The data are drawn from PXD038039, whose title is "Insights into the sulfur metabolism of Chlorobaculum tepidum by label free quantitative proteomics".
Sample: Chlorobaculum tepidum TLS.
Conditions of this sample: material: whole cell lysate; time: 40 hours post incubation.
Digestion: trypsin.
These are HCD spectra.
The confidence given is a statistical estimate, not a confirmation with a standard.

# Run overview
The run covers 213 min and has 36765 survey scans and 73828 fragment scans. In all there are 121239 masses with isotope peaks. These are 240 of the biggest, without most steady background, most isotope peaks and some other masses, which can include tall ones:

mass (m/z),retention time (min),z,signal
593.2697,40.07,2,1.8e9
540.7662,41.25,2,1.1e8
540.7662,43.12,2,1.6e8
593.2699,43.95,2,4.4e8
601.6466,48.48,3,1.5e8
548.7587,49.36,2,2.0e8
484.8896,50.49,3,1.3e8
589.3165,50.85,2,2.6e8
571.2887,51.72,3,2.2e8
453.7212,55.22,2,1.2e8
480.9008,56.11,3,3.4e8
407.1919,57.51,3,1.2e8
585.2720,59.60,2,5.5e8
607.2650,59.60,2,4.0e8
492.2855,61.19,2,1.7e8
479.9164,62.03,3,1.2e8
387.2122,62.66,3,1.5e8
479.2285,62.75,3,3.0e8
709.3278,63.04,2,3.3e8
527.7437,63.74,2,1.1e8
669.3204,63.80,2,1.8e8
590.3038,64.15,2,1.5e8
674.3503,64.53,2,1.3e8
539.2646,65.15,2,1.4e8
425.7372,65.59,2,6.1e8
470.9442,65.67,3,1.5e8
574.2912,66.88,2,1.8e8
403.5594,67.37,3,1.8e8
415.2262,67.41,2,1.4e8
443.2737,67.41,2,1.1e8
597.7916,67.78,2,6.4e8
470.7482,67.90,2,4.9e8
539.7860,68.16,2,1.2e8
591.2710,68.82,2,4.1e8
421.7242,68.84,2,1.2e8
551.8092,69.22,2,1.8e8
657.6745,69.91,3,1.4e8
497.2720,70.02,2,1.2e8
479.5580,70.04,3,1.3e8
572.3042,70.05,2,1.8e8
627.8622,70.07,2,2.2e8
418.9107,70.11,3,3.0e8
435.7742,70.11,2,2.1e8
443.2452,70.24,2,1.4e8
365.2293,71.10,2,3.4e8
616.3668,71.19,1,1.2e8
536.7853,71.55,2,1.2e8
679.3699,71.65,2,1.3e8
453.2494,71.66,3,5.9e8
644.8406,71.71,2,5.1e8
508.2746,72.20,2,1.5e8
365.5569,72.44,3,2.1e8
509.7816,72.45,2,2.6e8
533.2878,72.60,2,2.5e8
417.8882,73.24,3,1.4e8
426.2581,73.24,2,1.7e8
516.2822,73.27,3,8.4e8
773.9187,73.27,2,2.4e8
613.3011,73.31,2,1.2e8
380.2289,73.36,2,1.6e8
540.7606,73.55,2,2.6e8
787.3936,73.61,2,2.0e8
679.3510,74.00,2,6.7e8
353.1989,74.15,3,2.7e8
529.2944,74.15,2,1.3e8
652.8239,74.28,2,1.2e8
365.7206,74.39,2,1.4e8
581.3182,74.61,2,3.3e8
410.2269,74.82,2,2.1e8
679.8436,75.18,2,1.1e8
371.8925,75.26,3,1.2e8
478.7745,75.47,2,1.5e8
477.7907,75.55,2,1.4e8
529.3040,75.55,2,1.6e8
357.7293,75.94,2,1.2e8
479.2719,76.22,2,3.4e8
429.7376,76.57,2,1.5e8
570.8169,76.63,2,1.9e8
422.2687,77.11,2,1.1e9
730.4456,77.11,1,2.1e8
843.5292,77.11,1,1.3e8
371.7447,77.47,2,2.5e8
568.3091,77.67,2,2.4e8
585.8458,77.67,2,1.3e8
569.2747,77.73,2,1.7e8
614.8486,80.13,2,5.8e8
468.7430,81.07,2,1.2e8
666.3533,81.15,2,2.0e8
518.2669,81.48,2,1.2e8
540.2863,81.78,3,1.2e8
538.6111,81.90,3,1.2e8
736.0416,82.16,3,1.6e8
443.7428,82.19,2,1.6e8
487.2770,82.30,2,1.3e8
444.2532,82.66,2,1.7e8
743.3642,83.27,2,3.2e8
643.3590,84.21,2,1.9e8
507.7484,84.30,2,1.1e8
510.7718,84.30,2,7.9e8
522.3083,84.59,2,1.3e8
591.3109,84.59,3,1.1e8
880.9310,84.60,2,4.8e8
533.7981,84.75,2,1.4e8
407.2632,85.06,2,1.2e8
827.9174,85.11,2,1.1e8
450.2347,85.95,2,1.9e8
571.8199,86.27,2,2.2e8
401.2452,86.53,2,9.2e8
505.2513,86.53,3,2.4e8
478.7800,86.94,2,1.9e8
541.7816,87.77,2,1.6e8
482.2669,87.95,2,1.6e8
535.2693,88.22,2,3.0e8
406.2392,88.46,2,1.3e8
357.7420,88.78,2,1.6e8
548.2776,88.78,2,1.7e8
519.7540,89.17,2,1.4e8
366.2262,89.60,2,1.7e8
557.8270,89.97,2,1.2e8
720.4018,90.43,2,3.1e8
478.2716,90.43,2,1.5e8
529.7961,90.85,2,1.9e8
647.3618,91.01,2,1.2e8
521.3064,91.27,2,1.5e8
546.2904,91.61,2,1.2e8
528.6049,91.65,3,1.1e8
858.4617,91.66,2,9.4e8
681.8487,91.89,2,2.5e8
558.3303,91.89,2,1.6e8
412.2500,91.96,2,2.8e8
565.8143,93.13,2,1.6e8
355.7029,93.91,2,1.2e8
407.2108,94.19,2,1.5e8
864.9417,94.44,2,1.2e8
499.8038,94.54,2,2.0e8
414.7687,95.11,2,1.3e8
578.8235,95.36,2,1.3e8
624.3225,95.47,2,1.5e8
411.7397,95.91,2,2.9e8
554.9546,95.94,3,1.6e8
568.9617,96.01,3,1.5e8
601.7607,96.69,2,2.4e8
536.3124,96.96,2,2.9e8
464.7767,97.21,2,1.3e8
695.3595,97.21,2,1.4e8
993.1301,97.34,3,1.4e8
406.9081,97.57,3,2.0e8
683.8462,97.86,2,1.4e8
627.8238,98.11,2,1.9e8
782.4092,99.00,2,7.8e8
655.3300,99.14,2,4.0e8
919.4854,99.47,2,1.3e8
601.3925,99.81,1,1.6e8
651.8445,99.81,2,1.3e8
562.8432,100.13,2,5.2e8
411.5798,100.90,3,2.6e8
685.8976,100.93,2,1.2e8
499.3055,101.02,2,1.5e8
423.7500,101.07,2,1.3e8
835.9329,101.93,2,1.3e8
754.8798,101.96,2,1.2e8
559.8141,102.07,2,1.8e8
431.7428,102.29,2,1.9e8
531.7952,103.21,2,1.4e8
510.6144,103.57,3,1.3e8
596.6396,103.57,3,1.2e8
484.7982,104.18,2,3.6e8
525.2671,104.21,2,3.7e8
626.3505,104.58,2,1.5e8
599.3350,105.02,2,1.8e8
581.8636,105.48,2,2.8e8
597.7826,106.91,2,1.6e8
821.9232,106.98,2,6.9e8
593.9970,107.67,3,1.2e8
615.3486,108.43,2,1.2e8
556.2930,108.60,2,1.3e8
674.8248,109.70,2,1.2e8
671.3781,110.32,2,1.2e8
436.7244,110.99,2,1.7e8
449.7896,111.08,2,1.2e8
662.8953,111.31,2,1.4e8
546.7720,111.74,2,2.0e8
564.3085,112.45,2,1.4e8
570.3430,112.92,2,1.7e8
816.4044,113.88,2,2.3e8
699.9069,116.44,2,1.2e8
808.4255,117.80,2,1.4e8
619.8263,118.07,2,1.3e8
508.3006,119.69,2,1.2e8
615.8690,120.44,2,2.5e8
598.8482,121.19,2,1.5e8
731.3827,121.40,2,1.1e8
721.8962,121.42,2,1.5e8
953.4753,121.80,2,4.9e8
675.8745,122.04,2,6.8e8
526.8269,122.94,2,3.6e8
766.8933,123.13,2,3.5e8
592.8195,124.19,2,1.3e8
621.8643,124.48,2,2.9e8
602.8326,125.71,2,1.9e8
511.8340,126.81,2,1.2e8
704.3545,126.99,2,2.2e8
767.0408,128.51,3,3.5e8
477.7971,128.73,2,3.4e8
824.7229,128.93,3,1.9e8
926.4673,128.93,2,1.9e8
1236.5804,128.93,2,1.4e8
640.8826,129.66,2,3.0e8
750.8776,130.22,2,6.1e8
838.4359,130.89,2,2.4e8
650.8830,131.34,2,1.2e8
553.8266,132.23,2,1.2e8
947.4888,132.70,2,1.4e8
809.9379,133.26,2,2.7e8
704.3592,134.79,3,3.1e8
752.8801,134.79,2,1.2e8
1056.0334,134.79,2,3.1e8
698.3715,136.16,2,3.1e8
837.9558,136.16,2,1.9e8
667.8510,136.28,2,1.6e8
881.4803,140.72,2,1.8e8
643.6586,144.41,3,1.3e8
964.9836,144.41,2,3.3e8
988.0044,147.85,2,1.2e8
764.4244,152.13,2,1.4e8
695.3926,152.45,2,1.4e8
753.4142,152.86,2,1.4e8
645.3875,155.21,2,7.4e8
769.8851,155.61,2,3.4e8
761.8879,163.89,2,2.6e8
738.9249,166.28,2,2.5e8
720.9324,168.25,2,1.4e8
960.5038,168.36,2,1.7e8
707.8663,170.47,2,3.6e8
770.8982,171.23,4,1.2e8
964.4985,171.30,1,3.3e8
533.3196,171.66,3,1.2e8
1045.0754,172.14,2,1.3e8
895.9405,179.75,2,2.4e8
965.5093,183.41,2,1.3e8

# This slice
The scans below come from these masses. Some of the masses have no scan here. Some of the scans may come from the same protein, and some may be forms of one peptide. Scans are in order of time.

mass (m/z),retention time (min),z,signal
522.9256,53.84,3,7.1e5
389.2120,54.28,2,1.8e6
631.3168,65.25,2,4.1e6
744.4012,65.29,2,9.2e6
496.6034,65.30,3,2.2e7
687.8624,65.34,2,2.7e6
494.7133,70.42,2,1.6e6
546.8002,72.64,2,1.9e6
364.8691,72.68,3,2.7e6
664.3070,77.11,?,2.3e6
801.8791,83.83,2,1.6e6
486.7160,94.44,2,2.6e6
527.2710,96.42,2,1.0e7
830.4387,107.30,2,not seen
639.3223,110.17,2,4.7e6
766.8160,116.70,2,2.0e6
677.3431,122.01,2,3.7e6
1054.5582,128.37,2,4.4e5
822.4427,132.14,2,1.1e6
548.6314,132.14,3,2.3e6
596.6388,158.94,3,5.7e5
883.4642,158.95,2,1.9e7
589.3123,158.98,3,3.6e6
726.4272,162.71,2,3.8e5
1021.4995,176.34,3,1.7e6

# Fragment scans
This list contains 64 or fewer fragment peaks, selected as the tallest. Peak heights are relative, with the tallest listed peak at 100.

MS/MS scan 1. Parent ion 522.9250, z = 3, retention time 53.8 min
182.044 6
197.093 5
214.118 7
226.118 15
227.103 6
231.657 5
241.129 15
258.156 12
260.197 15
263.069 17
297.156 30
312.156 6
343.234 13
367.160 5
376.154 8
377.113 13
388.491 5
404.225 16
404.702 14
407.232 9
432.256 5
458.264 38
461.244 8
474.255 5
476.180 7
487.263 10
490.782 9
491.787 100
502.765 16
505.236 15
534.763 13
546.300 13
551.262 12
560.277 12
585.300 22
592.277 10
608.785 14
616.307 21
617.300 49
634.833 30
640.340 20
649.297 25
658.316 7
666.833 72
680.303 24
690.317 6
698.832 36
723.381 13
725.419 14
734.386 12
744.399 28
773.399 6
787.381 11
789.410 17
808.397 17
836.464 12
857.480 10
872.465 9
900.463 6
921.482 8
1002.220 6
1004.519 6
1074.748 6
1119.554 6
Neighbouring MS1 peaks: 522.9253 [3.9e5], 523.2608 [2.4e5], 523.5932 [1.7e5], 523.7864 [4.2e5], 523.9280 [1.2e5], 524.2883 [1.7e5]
Peptide call: AVVNDM[+15.9949]IKEM[+15.9949]AASR - confident, 99%
Assignments:
404.23 → y4
551.26 → y5
680.30 → y6
808.40 → y7
404.70 → y7(2+)
921.48 → y8
461.24 → y8(2+)
534.76 → y9(2+)
592.28 → y10(2+)
649.30 → y11(2+)
698.83 → y12(2+)
487.26 → y5-CH4SO
616.31 → y6-CH4SO
744.40 → y7-CH4SO
857.48 → y8-CH4SO
1004.52 → y9-CH4SO
502.77 → y9-CH4SO(2+)
1119.55 → y10-CH4SO
560.28 → y10-CH4SO(2+)
617.30 → y11-CH4SO(2+)
666.83 → y12-CH4SO(2+)
690.32 → y12-NH3(2+)
608.79 → b11-H2O(2+)
376.15 → internal DM[+15.9949]I
377.11 → internal NDM[+15.9949]
476.18 → internal VNDM[+15.9949]

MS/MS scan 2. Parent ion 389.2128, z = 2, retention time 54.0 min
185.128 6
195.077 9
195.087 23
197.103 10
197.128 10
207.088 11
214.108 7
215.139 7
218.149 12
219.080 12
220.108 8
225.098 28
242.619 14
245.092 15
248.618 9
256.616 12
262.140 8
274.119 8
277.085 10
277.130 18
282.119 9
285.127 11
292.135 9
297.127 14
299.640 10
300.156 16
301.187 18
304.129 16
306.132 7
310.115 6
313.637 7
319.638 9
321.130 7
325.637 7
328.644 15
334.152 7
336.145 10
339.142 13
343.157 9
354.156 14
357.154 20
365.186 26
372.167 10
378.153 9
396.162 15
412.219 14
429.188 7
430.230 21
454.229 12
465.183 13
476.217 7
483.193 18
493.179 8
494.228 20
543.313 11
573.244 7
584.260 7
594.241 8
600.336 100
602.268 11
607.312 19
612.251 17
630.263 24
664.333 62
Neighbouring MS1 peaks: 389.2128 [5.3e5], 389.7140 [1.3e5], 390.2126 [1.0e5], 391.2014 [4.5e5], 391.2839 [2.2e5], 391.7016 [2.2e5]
Peptide call: LGLEM[+15.9949]AK - confident, 99%
Assignments:
218.15 → y2
365.19 → y3
494.23 → y4
607.31 → y5
664.33 → y6
301.19 → y3-CH4SO
430.23 → y4-CH4SO
476.22 → y4-H2O
543.31 → y5-CH4SO
600.34 → y6-CH4SO

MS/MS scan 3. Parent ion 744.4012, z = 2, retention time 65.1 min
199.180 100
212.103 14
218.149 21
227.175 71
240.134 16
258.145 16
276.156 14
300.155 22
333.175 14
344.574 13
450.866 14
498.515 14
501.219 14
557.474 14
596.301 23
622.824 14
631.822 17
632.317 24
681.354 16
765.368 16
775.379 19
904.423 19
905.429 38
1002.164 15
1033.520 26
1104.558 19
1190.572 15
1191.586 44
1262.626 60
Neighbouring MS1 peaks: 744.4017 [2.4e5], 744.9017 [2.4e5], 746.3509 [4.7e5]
Peptide call: IIASAKEEIEQEK - probable, 90%
Assignments:
276.16 → y2
775.38 → y6
904.42 → y7
1190.57 → y10
227.18 → b2
258.15 → y2-H2O
199.18 → a2
501.22 → internal EEIE

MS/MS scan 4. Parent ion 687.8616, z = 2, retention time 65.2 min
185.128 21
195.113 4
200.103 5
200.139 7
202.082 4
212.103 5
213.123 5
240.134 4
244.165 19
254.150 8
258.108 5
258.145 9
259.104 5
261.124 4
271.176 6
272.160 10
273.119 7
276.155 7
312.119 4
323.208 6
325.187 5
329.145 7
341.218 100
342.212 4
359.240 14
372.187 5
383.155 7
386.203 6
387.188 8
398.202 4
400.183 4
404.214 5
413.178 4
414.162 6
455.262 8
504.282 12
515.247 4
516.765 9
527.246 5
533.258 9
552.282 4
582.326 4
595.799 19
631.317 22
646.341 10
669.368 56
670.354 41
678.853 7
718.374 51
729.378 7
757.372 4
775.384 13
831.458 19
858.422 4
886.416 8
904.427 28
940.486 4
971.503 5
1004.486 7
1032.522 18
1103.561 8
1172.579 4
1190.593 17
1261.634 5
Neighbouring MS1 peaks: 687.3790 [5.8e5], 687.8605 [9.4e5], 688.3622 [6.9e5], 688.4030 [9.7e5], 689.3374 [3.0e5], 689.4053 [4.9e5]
Relative to scan 3, this peptide measures about 113.08 Da lighter. The peaks in common include that scan's y2, y6, y7 and y10.
Peptide call: IASAKEEIEQEK - confident, 99%
Assignments:
276.16 → y2
404.21 → y3
533.26 → y4
646.34 → y5
775.38 → y6
904.43 → y7
1032.52 → y8
516.77 → y8(2+)
1103.56 → y9
552.28 → y9(2+)
1190.59 → y10
595.80 → y10(2+)
1261.63 → y11
631.32 → y11(2+)
185.13 → b2
272.16 → b3
729.38 → b7
971.50 → b9
258.15 → y2-H2O
386.20 → y3-H2O
387.19 → y3-NH3
515.25 → y4-H2O
757.37 → y6-H2O
886.42 → y7-H2O
1172.58 → y10-H2O
254.15 → b3-H2O
325.19 → b4-H2O
582.33 → b6-H2O
244.17 → a3
678.85 → prec-H2O(2+)
200.14 → internal AK
258.11 → internal EQ

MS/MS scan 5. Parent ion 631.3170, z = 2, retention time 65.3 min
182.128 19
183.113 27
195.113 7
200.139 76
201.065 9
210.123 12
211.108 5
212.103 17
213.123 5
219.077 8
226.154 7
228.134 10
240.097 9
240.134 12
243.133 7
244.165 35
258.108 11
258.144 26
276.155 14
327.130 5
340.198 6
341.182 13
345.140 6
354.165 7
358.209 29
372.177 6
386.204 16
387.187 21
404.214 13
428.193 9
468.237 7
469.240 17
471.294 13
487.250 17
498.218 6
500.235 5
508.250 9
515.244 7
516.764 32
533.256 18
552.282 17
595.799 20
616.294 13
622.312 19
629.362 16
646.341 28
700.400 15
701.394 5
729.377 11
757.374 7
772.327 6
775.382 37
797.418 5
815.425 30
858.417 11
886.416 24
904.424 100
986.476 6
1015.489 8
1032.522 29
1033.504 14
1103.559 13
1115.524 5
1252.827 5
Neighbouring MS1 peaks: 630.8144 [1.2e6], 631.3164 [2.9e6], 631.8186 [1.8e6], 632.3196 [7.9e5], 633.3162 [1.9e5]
Against scan 4, this peptide measures about 113.09 Da lighter. Recurring here: that scan's y5, y6, y7, y8, y8(2+), y9, y9(2+) and y10(2+). Shifted by that mass: scan 4's b7 to 616.29 (b6 here), b9 to 858.42 (b8 here).
Peptide call: ASAKEEIEQEK - confident, 99%
Assignments:
276.16 → y2
404.21 → y3
533.26 → y4
646.34 → y5
775.38 → y6
904.42 → y7
1032.52 → y8
516.76 → y8(2+)
1103.56 → y9
552.28 → y9(2+)
595.80 → y10(2+)
358.21 → b4
487.25 → b5
616.29 → b6
729.38 → b7
858.42 → b8
986.48 → b9
1115.52 → b10
258.14 → y2-H2O
386.20 → y3-H2O
387.19 → y3-NH3
515.24 → y4-H2O
757.37 → y6-H2O
886.42 → y7-H2O
1015.49 → y8-NH3
508.25 → y8-NH3(2+)
212.10 → b3-H2O
340.20 → b4-H2O
341.18 → b4-NH3
469.24 → b5-H2O
622.31 → prec-H2O(2+)
200.14 → internal AK
240.10 → internal EQ-H2O
243.13 → internal EI
258.11 → internal EQ
354.17 → internal EEI-H2O
372.18 → internal EEI
500.24 → internal EIEQ

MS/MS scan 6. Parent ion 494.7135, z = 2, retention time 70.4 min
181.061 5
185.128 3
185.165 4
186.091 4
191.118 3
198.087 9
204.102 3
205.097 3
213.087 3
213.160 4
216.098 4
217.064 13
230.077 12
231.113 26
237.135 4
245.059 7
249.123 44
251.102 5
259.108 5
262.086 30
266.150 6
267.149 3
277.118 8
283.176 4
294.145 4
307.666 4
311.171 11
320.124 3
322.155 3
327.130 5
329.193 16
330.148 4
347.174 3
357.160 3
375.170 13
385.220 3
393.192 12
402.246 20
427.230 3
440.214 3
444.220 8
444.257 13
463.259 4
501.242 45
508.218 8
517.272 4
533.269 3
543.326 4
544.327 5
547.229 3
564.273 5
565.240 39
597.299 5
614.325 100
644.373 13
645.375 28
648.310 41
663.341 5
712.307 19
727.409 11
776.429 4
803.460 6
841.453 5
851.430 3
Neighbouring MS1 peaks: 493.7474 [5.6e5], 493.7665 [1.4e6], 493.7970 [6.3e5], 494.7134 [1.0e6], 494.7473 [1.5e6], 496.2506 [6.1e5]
Peptide call: EFFGDAM[+15.9949]R - confident, 99%
Assignments:
322.16 → y2
393.19 → y3
508.22 → y4
565.24 → y5
712.31 → y6
277.12 → b2
329.19 → y3-CH4SO
444.22 → y4-CH4SO
501.24 → y5-CH4SO
547.23 → y5-H2O
648.31 → y6-CH4SO
259.11 → b2-H2O
249.12 → a2
320.12 → internal FGD
Likely co-fragmented peptide: M[+15.9949]NIPDNLR [z=2] - b2 262.09, b3 375.17, y3 402.25, y4 517.27, y5 614.33, y6 727.41, y7 841.45

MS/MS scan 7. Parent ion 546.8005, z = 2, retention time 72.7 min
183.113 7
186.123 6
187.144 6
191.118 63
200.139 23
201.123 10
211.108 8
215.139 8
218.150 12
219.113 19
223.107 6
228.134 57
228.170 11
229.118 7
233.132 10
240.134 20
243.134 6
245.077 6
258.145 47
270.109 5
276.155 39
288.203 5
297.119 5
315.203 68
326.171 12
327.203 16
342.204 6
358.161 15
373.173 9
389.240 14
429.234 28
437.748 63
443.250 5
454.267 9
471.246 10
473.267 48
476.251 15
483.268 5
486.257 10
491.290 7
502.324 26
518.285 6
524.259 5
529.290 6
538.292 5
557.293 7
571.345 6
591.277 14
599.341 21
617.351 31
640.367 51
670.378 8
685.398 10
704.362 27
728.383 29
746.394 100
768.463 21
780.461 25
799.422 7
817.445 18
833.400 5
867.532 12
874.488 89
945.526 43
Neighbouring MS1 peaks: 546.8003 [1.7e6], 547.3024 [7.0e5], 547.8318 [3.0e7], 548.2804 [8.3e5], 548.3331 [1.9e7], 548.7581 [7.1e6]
Peptide call: FAKEDLLEK - confident, 99%
Assignments:
276.16 → y2
389.24 → y3
502.32 → y4
617.35 → y5
746.39 → y6
874.49 → y7
437.75 → y7(2+)
945.53 → y8
473.27 → y8(2+)
219.11 → b2
476.25 → b4
591.28 → b5
704.36 → b6
817.45 → b7
258.15 → y2-H2O
599.34 → y5-H2O
728.38 → y6-H2O
429.23 → y7-NH3(2+)
191.12 → a2
538.29 → prec-NH3(2+)
200.14 → internal AK
201.12 → internal DL-CO
215.14 → internal LE-CO
229.12 → internal DL
243.13 → internal LE
245.08 → internal ED
342.20 → internal DLL
358.16 → internal EDL
373.17 → internal KED
471.25 → internal EDLL
486.26 → internal KEDL

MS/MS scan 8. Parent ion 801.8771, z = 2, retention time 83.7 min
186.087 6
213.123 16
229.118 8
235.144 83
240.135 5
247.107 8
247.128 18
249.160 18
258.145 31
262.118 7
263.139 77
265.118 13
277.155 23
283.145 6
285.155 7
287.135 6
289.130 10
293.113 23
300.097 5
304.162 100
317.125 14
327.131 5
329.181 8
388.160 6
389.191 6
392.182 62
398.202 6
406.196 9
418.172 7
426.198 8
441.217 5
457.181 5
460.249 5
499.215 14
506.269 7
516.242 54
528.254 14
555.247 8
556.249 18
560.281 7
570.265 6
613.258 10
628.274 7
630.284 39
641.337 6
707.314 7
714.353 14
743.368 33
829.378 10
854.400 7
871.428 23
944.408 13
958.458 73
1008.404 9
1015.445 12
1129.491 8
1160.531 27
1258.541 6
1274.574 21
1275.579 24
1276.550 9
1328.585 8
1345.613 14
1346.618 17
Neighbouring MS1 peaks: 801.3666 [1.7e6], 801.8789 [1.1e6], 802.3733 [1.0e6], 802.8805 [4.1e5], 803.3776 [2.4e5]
Peptide call: not identified

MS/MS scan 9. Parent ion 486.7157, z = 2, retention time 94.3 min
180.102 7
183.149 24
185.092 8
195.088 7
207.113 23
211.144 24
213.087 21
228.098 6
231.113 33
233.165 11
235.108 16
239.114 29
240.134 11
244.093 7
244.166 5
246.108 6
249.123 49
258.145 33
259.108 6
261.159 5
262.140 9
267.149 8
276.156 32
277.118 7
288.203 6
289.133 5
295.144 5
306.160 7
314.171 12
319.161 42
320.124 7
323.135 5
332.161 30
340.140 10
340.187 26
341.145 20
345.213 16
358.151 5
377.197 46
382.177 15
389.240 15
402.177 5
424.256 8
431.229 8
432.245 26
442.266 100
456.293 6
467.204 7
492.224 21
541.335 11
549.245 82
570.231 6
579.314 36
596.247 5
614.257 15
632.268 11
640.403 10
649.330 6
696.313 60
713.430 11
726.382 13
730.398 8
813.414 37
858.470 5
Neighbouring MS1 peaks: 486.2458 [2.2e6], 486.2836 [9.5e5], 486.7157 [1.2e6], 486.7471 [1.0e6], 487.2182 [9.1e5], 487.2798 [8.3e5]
Against scan 6, the neutral mass is about 16.00 Da lighter. Shared peaks include scan 6's b2. Moved by the same mass: scan 6's y2 to 306.16, y3 to 377.20, y4 to 492.22, y5 to 549.25, y6 to 696.31.
Peptide call: EFFGDAMR - confident, 99%
Assignments:
306.16 → y2
377.20 → y3
492.22 → y4
549.25 → y5
696.31 → y6
277.12 → b2
289.13 → y2-NH3
259.11 → b2-H2O
249.12 → a2
244.09 → internal GDA
320.12 → internal FGD
Likely co-fragmented peptide: SASFFIGDK [z=2] - b3 246.11, y2 262.14, y3 319.16, y4 432.25, y5 579.31, y6 726.38, y7 813.41

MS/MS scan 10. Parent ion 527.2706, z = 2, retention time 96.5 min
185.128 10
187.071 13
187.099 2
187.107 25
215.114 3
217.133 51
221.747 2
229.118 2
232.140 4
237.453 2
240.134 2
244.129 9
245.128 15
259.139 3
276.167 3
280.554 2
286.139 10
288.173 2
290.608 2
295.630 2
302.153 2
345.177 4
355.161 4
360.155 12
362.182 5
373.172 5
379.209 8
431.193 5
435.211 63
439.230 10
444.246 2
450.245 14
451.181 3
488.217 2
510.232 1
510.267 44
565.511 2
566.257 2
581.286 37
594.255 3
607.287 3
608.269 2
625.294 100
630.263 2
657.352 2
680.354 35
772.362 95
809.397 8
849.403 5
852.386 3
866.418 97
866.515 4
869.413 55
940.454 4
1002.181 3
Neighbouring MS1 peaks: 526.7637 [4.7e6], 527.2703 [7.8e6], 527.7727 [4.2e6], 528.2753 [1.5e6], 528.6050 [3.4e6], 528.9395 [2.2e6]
Peptide call: SVGEVMAFGR picked at isotope +1 - probable, 90%
Assignments:
232.14 → y2
379.21 → y3
450.25 → y4
581.29 → y5
680.35 → y6
809.40 → y7
866.42 → y8
187.11 → b2
244.13 → b3
373.17 → b4
215.11 → y2-NH3
362.18 → y3-NH3
355.16 → b4-H2O
345.18 → a4
286.14 → internal VGE
302.15 → internal VMA
431.19 → internal EVMA

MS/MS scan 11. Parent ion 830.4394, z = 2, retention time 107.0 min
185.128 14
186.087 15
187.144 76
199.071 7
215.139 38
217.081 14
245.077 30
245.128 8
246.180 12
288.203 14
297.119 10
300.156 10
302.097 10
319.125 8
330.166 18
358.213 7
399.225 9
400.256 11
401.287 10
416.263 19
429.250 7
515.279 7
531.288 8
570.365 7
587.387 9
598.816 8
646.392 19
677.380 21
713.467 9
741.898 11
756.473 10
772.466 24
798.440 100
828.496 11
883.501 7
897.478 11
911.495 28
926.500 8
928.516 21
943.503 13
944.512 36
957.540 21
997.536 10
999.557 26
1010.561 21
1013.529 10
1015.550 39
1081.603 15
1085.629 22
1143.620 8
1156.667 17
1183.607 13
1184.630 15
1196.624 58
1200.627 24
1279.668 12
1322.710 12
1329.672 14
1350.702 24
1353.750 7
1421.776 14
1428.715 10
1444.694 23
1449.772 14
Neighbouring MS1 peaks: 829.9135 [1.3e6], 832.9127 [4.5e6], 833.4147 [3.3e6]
Peptide call: ALDVLRNEVADM[+15.9949]AVK - confident, 99%
Assignments:
246.18 → y2
185.13 → b2
300.16 → b3
399.23 → b4
911.50 → b8
1010.56 → b9
1081.60 → b10
1196.62 → b11
598.82 → b11(2+)
400.26 → y4-CH4SO
515.28 → y5-CH4SO
1279.67 → b12-CH4SO
1350.70 → b13-CH4SO
1449.77 → b14-CH4SO
883.50 → a8
798.44 → prec-CH4SO(2+)
Likely co-fragmented peptide: IEGGM[+15.9949]AKEDAILAAVR [z=2] - y4 416.26, y7 713.47, y8 828.50, y9 957.54, y10 1085.63, y11 1156.67

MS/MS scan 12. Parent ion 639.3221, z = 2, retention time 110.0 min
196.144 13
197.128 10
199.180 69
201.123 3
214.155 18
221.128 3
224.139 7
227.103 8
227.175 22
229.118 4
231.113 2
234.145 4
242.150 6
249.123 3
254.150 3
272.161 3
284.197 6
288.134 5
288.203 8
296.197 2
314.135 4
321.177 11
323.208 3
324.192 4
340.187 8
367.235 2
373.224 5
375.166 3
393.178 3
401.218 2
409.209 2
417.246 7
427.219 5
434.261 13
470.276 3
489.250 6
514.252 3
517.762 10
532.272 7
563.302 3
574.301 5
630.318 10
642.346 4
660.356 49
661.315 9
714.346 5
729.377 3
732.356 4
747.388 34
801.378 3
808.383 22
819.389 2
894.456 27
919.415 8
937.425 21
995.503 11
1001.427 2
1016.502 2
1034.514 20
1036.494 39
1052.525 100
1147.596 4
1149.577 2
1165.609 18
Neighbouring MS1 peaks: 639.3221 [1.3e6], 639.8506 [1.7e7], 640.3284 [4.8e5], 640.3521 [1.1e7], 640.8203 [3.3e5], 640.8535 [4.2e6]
Peptide call: QIVEFEDELR - confident, 99%
Assignments:
288.20 → y2
417.25 → y3
532.27 → y4
661.32 → y5
808.38 → y6
937.43 → y7
1036.49 → y8
1149.58 → y9
242.15 → b2
919.42 → y7-H2O
224.14 → b2-H2O
323.21 → b3-H2O
324.19 → b3-NH3
214.16 → a2
630.32 → prec-H2O(2+)
Likely co-fragmented peptide: ILGTFSPELSSK [z=2] - b2 227.18, y2 234.15, b3 284.20, y3 321.18, y4 434.26, y5 563.30, y6 660.36, y7 747.39, y8 894.46, y9 995.50, y10 1052.53, y11 1165.61

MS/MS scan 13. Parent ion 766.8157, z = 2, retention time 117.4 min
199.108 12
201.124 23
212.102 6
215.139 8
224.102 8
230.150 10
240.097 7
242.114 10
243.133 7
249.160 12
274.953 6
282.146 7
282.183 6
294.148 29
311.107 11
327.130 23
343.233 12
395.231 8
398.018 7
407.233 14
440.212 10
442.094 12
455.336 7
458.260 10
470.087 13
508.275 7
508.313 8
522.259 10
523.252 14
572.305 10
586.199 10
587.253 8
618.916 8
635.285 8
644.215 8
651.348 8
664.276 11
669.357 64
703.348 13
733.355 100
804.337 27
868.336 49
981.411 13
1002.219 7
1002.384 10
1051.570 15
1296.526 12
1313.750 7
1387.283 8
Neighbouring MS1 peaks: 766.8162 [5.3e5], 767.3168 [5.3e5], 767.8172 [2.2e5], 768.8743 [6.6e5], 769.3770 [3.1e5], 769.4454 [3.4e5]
Peptide call: unknown

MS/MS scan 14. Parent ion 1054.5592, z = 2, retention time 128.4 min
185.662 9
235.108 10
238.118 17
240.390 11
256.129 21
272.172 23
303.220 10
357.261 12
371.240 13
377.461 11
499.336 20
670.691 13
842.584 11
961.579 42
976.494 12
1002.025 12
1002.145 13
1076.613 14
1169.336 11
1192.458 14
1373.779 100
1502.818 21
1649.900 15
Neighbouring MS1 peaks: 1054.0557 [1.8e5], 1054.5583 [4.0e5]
Peptide call: TTPASFEPSIDYTVVKVPR picked at isotope +1 - probable, 90%
Assignments:
272.17 → y2
371.24 → y3
499.34 → y4
961.58 → y8
1076.61 → y9
1373.78 → y12
1502.82 → y13
1649.90 → y14
235.11 → internal SF
238.12 → internal PAS-H2O
256.13 → internal PAS

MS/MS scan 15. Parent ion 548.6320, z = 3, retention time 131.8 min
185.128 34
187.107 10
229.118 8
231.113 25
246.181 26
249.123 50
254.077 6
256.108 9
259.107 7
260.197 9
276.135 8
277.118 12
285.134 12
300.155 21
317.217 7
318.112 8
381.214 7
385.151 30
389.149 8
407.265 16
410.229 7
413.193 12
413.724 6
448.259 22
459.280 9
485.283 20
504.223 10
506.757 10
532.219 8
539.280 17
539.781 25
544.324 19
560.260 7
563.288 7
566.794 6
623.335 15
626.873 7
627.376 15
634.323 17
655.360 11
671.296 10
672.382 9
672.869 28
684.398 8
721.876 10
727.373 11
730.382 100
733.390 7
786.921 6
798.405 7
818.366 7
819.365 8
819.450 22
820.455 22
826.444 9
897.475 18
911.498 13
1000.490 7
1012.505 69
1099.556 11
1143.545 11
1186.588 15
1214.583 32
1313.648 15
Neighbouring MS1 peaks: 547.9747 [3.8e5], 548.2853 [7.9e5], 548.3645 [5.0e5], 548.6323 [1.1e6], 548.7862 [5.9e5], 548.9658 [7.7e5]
Relative to scan 11, this peptide measures about 15.99 Da lighter. The peaks in common include that scan's b2, b3, b8 and y2.
Peptide call: ALDVLRNEVADMAVK - confident, 99%
Assignments:
246.18 → y2
317.22 → y3
448.26 → y4
563.29 → y5
634.32 → y6
733.39 → y7
566.79 → y10(2+)
623.34 → y11(2+)
672.87 → y12(2+)
730.38 → y13(2+)
786.92 → y14(2+)
185.13 → b2
300.16 → b3
911.50 → b8
721.88 → y13-NH3(2+)
381.21 → b4-H2O
318.11 → internal ADM
389.15 → internal ADMA

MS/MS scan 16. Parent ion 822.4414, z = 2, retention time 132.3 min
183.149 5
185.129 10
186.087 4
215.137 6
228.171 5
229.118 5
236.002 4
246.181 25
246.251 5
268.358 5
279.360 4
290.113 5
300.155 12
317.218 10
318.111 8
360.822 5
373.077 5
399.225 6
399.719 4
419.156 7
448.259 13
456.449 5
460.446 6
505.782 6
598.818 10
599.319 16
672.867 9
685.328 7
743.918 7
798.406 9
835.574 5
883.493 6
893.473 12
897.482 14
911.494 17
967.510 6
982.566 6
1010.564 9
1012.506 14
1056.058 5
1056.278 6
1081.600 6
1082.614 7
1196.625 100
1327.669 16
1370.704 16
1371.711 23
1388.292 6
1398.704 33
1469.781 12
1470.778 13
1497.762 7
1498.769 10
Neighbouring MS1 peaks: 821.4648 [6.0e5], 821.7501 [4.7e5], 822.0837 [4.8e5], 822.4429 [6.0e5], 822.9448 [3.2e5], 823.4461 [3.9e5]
Same neutral mass as scan 15, in a different charge state. The peaks in common include that scan's b2, b3, b8, y2, y3, y4 and y12(2+).
Peptide call: ALDVLRNEVADMAVK - confident, 99%
Assignments:
246.18 → y2
317.22 → y3
448.26 → y4
672.87 → y12(2+)
185.13 → b2
300.16 → b3
399.23 → b4
911.49 → b8
1010.56 → b9
505.78 → b9(2+)
1081.60 → b10
1196.63 → b11
598.82 → b11(2+)
1327.67 → b12
1398.70 → b13
1497.76 → b14
228.17 → y2-H2O
883.49 → a8
982.57 → a9
1370.70 → a13
1469.78 → a14
229.12 → internal LD
318.11 → internal ADM
1371.71 → a13 M+1
1470.78 → a14 M+1
1498.77 → b14 M+1

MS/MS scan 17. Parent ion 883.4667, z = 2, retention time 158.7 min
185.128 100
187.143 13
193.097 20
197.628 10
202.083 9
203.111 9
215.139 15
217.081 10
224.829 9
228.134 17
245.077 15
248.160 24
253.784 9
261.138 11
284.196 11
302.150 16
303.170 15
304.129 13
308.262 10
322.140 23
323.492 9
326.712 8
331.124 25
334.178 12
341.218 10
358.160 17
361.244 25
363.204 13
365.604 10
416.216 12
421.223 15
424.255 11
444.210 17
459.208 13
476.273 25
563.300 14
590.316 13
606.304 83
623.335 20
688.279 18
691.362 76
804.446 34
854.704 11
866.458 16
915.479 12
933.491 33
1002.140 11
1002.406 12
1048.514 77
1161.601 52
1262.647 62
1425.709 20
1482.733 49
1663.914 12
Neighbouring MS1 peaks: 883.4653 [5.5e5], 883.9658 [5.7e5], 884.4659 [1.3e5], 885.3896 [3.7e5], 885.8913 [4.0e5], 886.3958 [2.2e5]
Peptide call: LAVGYTLDEITNDITK - confident, 99%
Assignments:
248.16 → y2
361.24 → y3
476.27 → y4
590.32 → y5
691.36 → y6
804.45 → y7
933.49 → y8
1048.51 → y9
1161.60 → y10
1262.65 → y11
1425.71 → y12
1482.73 → y13
185.13 → b2
284.20 → b3
341.22 → b4
915.48 → y8-H2O
187.14 → internal TL-CO
215.14 → internal TL
217.08 → internal DE-CO
228.13 → internal AVG
245.08 → internal DE
304.13 → internal GYT-H2O
322.14 → internal GYT
331.12 → internal TND
358.16 → internal LDE
444.21 → internal ITND
459.21 → internal TLDE

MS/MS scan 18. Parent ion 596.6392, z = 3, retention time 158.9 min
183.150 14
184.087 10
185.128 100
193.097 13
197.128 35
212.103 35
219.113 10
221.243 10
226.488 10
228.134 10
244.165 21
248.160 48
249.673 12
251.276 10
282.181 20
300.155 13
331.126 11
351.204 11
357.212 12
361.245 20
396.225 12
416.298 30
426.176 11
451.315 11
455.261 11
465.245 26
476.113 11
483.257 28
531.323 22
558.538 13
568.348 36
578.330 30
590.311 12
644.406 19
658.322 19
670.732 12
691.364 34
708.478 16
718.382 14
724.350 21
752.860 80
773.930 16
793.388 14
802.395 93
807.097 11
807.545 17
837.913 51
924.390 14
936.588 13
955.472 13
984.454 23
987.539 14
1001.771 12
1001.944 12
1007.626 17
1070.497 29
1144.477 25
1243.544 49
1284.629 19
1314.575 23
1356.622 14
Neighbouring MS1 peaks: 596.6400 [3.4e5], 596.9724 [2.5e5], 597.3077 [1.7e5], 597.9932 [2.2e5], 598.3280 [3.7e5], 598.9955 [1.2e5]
Against scan 17, this peptide measures about 21.98 Da heavier. The peaks in common include scan 17's b2, y2, y3, y5 and y6. Moved by the same mass: that scan's y8 to 955.47, y9 to 1070.50, y11 to 1284.63.
Peptide call: LAVGYTLDEITNDITK and a sodium ion in place of a proton (+21.982 Da), position not fixed by the fragments - probable, 90%
Assignments:
248.16 → y2
361.25 → y3
590.31 → y5
691.36 → y6
955.47 → y8
1070.50 → y9
1284.63 → y11
724.35 → y12(2+)
752.86 → y13(2+)
802.40 → y14(2+)
837.91 → y15(2+)
185.13 → b2
793.39 → y14-H2O(2+)
228.13 → internal AVG
331.13 → internal TND

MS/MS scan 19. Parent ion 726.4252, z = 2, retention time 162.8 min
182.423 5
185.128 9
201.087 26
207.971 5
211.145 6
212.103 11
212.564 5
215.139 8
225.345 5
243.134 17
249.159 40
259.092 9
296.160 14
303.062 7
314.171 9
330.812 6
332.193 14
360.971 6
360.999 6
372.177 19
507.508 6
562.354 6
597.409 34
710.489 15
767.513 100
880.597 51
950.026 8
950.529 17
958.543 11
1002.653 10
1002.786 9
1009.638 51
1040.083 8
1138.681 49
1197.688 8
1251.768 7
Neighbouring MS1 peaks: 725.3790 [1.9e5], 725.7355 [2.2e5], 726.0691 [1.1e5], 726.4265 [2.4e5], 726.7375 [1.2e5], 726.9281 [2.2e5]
Peptide call: EALEEIGLPIVIR - confident, 99%
Assignments:
597.41 → y5
710.49 → y6
767.51 → y7
880.60 → y8
1009.64 → y9
1138.68 → y10
1251.77 → y11
201.09 → b2
314.17 → b3
296.16 → b3-H2O
185.13 → internal AL
211.15 → internal LP
215.14 → internal LE-CO
243.13 → internal LE
259.09 → internal EE
372.18 → internal LEE

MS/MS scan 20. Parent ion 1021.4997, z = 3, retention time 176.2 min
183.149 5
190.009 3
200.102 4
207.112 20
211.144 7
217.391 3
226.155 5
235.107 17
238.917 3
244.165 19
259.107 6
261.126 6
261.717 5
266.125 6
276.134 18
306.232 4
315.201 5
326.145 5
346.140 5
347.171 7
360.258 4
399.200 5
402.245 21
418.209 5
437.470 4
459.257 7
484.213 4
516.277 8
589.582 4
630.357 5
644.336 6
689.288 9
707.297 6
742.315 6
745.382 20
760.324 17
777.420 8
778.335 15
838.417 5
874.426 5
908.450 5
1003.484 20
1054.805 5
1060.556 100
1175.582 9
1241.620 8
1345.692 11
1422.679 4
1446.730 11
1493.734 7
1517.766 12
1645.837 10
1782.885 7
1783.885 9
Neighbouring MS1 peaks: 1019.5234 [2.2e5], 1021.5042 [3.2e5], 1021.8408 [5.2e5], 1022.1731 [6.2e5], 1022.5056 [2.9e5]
Peptide call: YAFQAGATVEEIHQATGIDPWFLDNIR - probable, 90%
Assignments:
402.25 → y3
630.36 → y5
777.42 → y6
1060.56 → y8
1175.58 → y9
1345.69 → y11
1446.73 → y12
1517.77 → y13
1645.84 → y14
1782.89 → y15
1241.62 → y22(2+)
235.11 → b2
207.11 → a2
200.10 → internal QA
266.13 → internal HQ
276.13 → internal FQ
347.17 → internal AFQ
418.21 → internal AFQA
1783.89 → y15 M+1

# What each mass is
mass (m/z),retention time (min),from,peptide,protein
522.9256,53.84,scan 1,AVVNDM[+15.9949]IKEM[+15.9949]AASR,atpF
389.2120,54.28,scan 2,LGLEM[+15.9949]AK,carB1
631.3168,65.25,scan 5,ASAKEEIEQEK,atpF
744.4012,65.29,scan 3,IIASAKEEIEQEK,atpF
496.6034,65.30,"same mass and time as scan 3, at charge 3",IIASAKEEIEQEK,atpF
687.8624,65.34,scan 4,IASAKEEIEQEK,atpF
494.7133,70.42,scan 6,EFFGDAM[+15.9949]R,carB1
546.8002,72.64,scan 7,FAKEDLLEK,carB1
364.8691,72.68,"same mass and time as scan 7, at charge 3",FAKEDLLEK,carB1
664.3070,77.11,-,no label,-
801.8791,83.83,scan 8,no label,-
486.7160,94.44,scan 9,EFFGDAMR,carB1
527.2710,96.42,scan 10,SVGEVMAFGR picked at isotope +1,carB1
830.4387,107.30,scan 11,ALDVLRNEVADM[+15.9949]AVK,atpF
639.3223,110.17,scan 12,QIVEFEDELR,carB1
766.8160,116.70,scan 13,no label,-
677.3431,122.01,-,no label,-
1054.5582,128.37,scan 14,TTPASFEPSIDYTVVKVPR picked at isotope +1,carB1
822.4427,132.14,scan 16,ALDVLRNEVADMAVK,atpF
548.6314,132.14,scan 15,ALDVLRNEVADMAVK,atpF
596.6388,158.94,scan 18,LAVGYTLDEITNDITK + a sodium ion in place of a proton (+21.982 Da) (site open),carB1
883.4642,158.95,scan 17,LAVGYTLDEITNDITK,carB1
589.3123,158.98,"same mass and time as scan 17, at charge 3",LAVGYTLDEITNDITK,carB1
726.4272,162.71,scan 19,EALEEIGLPIVIR,carB1
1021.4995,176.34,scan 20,YAFQAGATVEEIHQATGIDPWFLDNIR,carB1

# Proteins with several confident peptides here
- Scans 1, 3, 4, 5, 11, 15 and 16: 5 peptides of ATP synthase subunit b (atpF, Q8KGE9). These scans cover residues 115-127, 130-144 and 161-174 of its 175 residues.
- Scans 2, 6, 7, 9, 10, 12, 14, 17, 18, 19 and 20: 9 peptides of Carbamoyl-phosphate synthase, medium subunit (carB1, Q8KBW0). These scans cover residues 130-137, 139-145, 157-169, 326-360, 379-388, 428-436 and 450-486 of its 494 residues.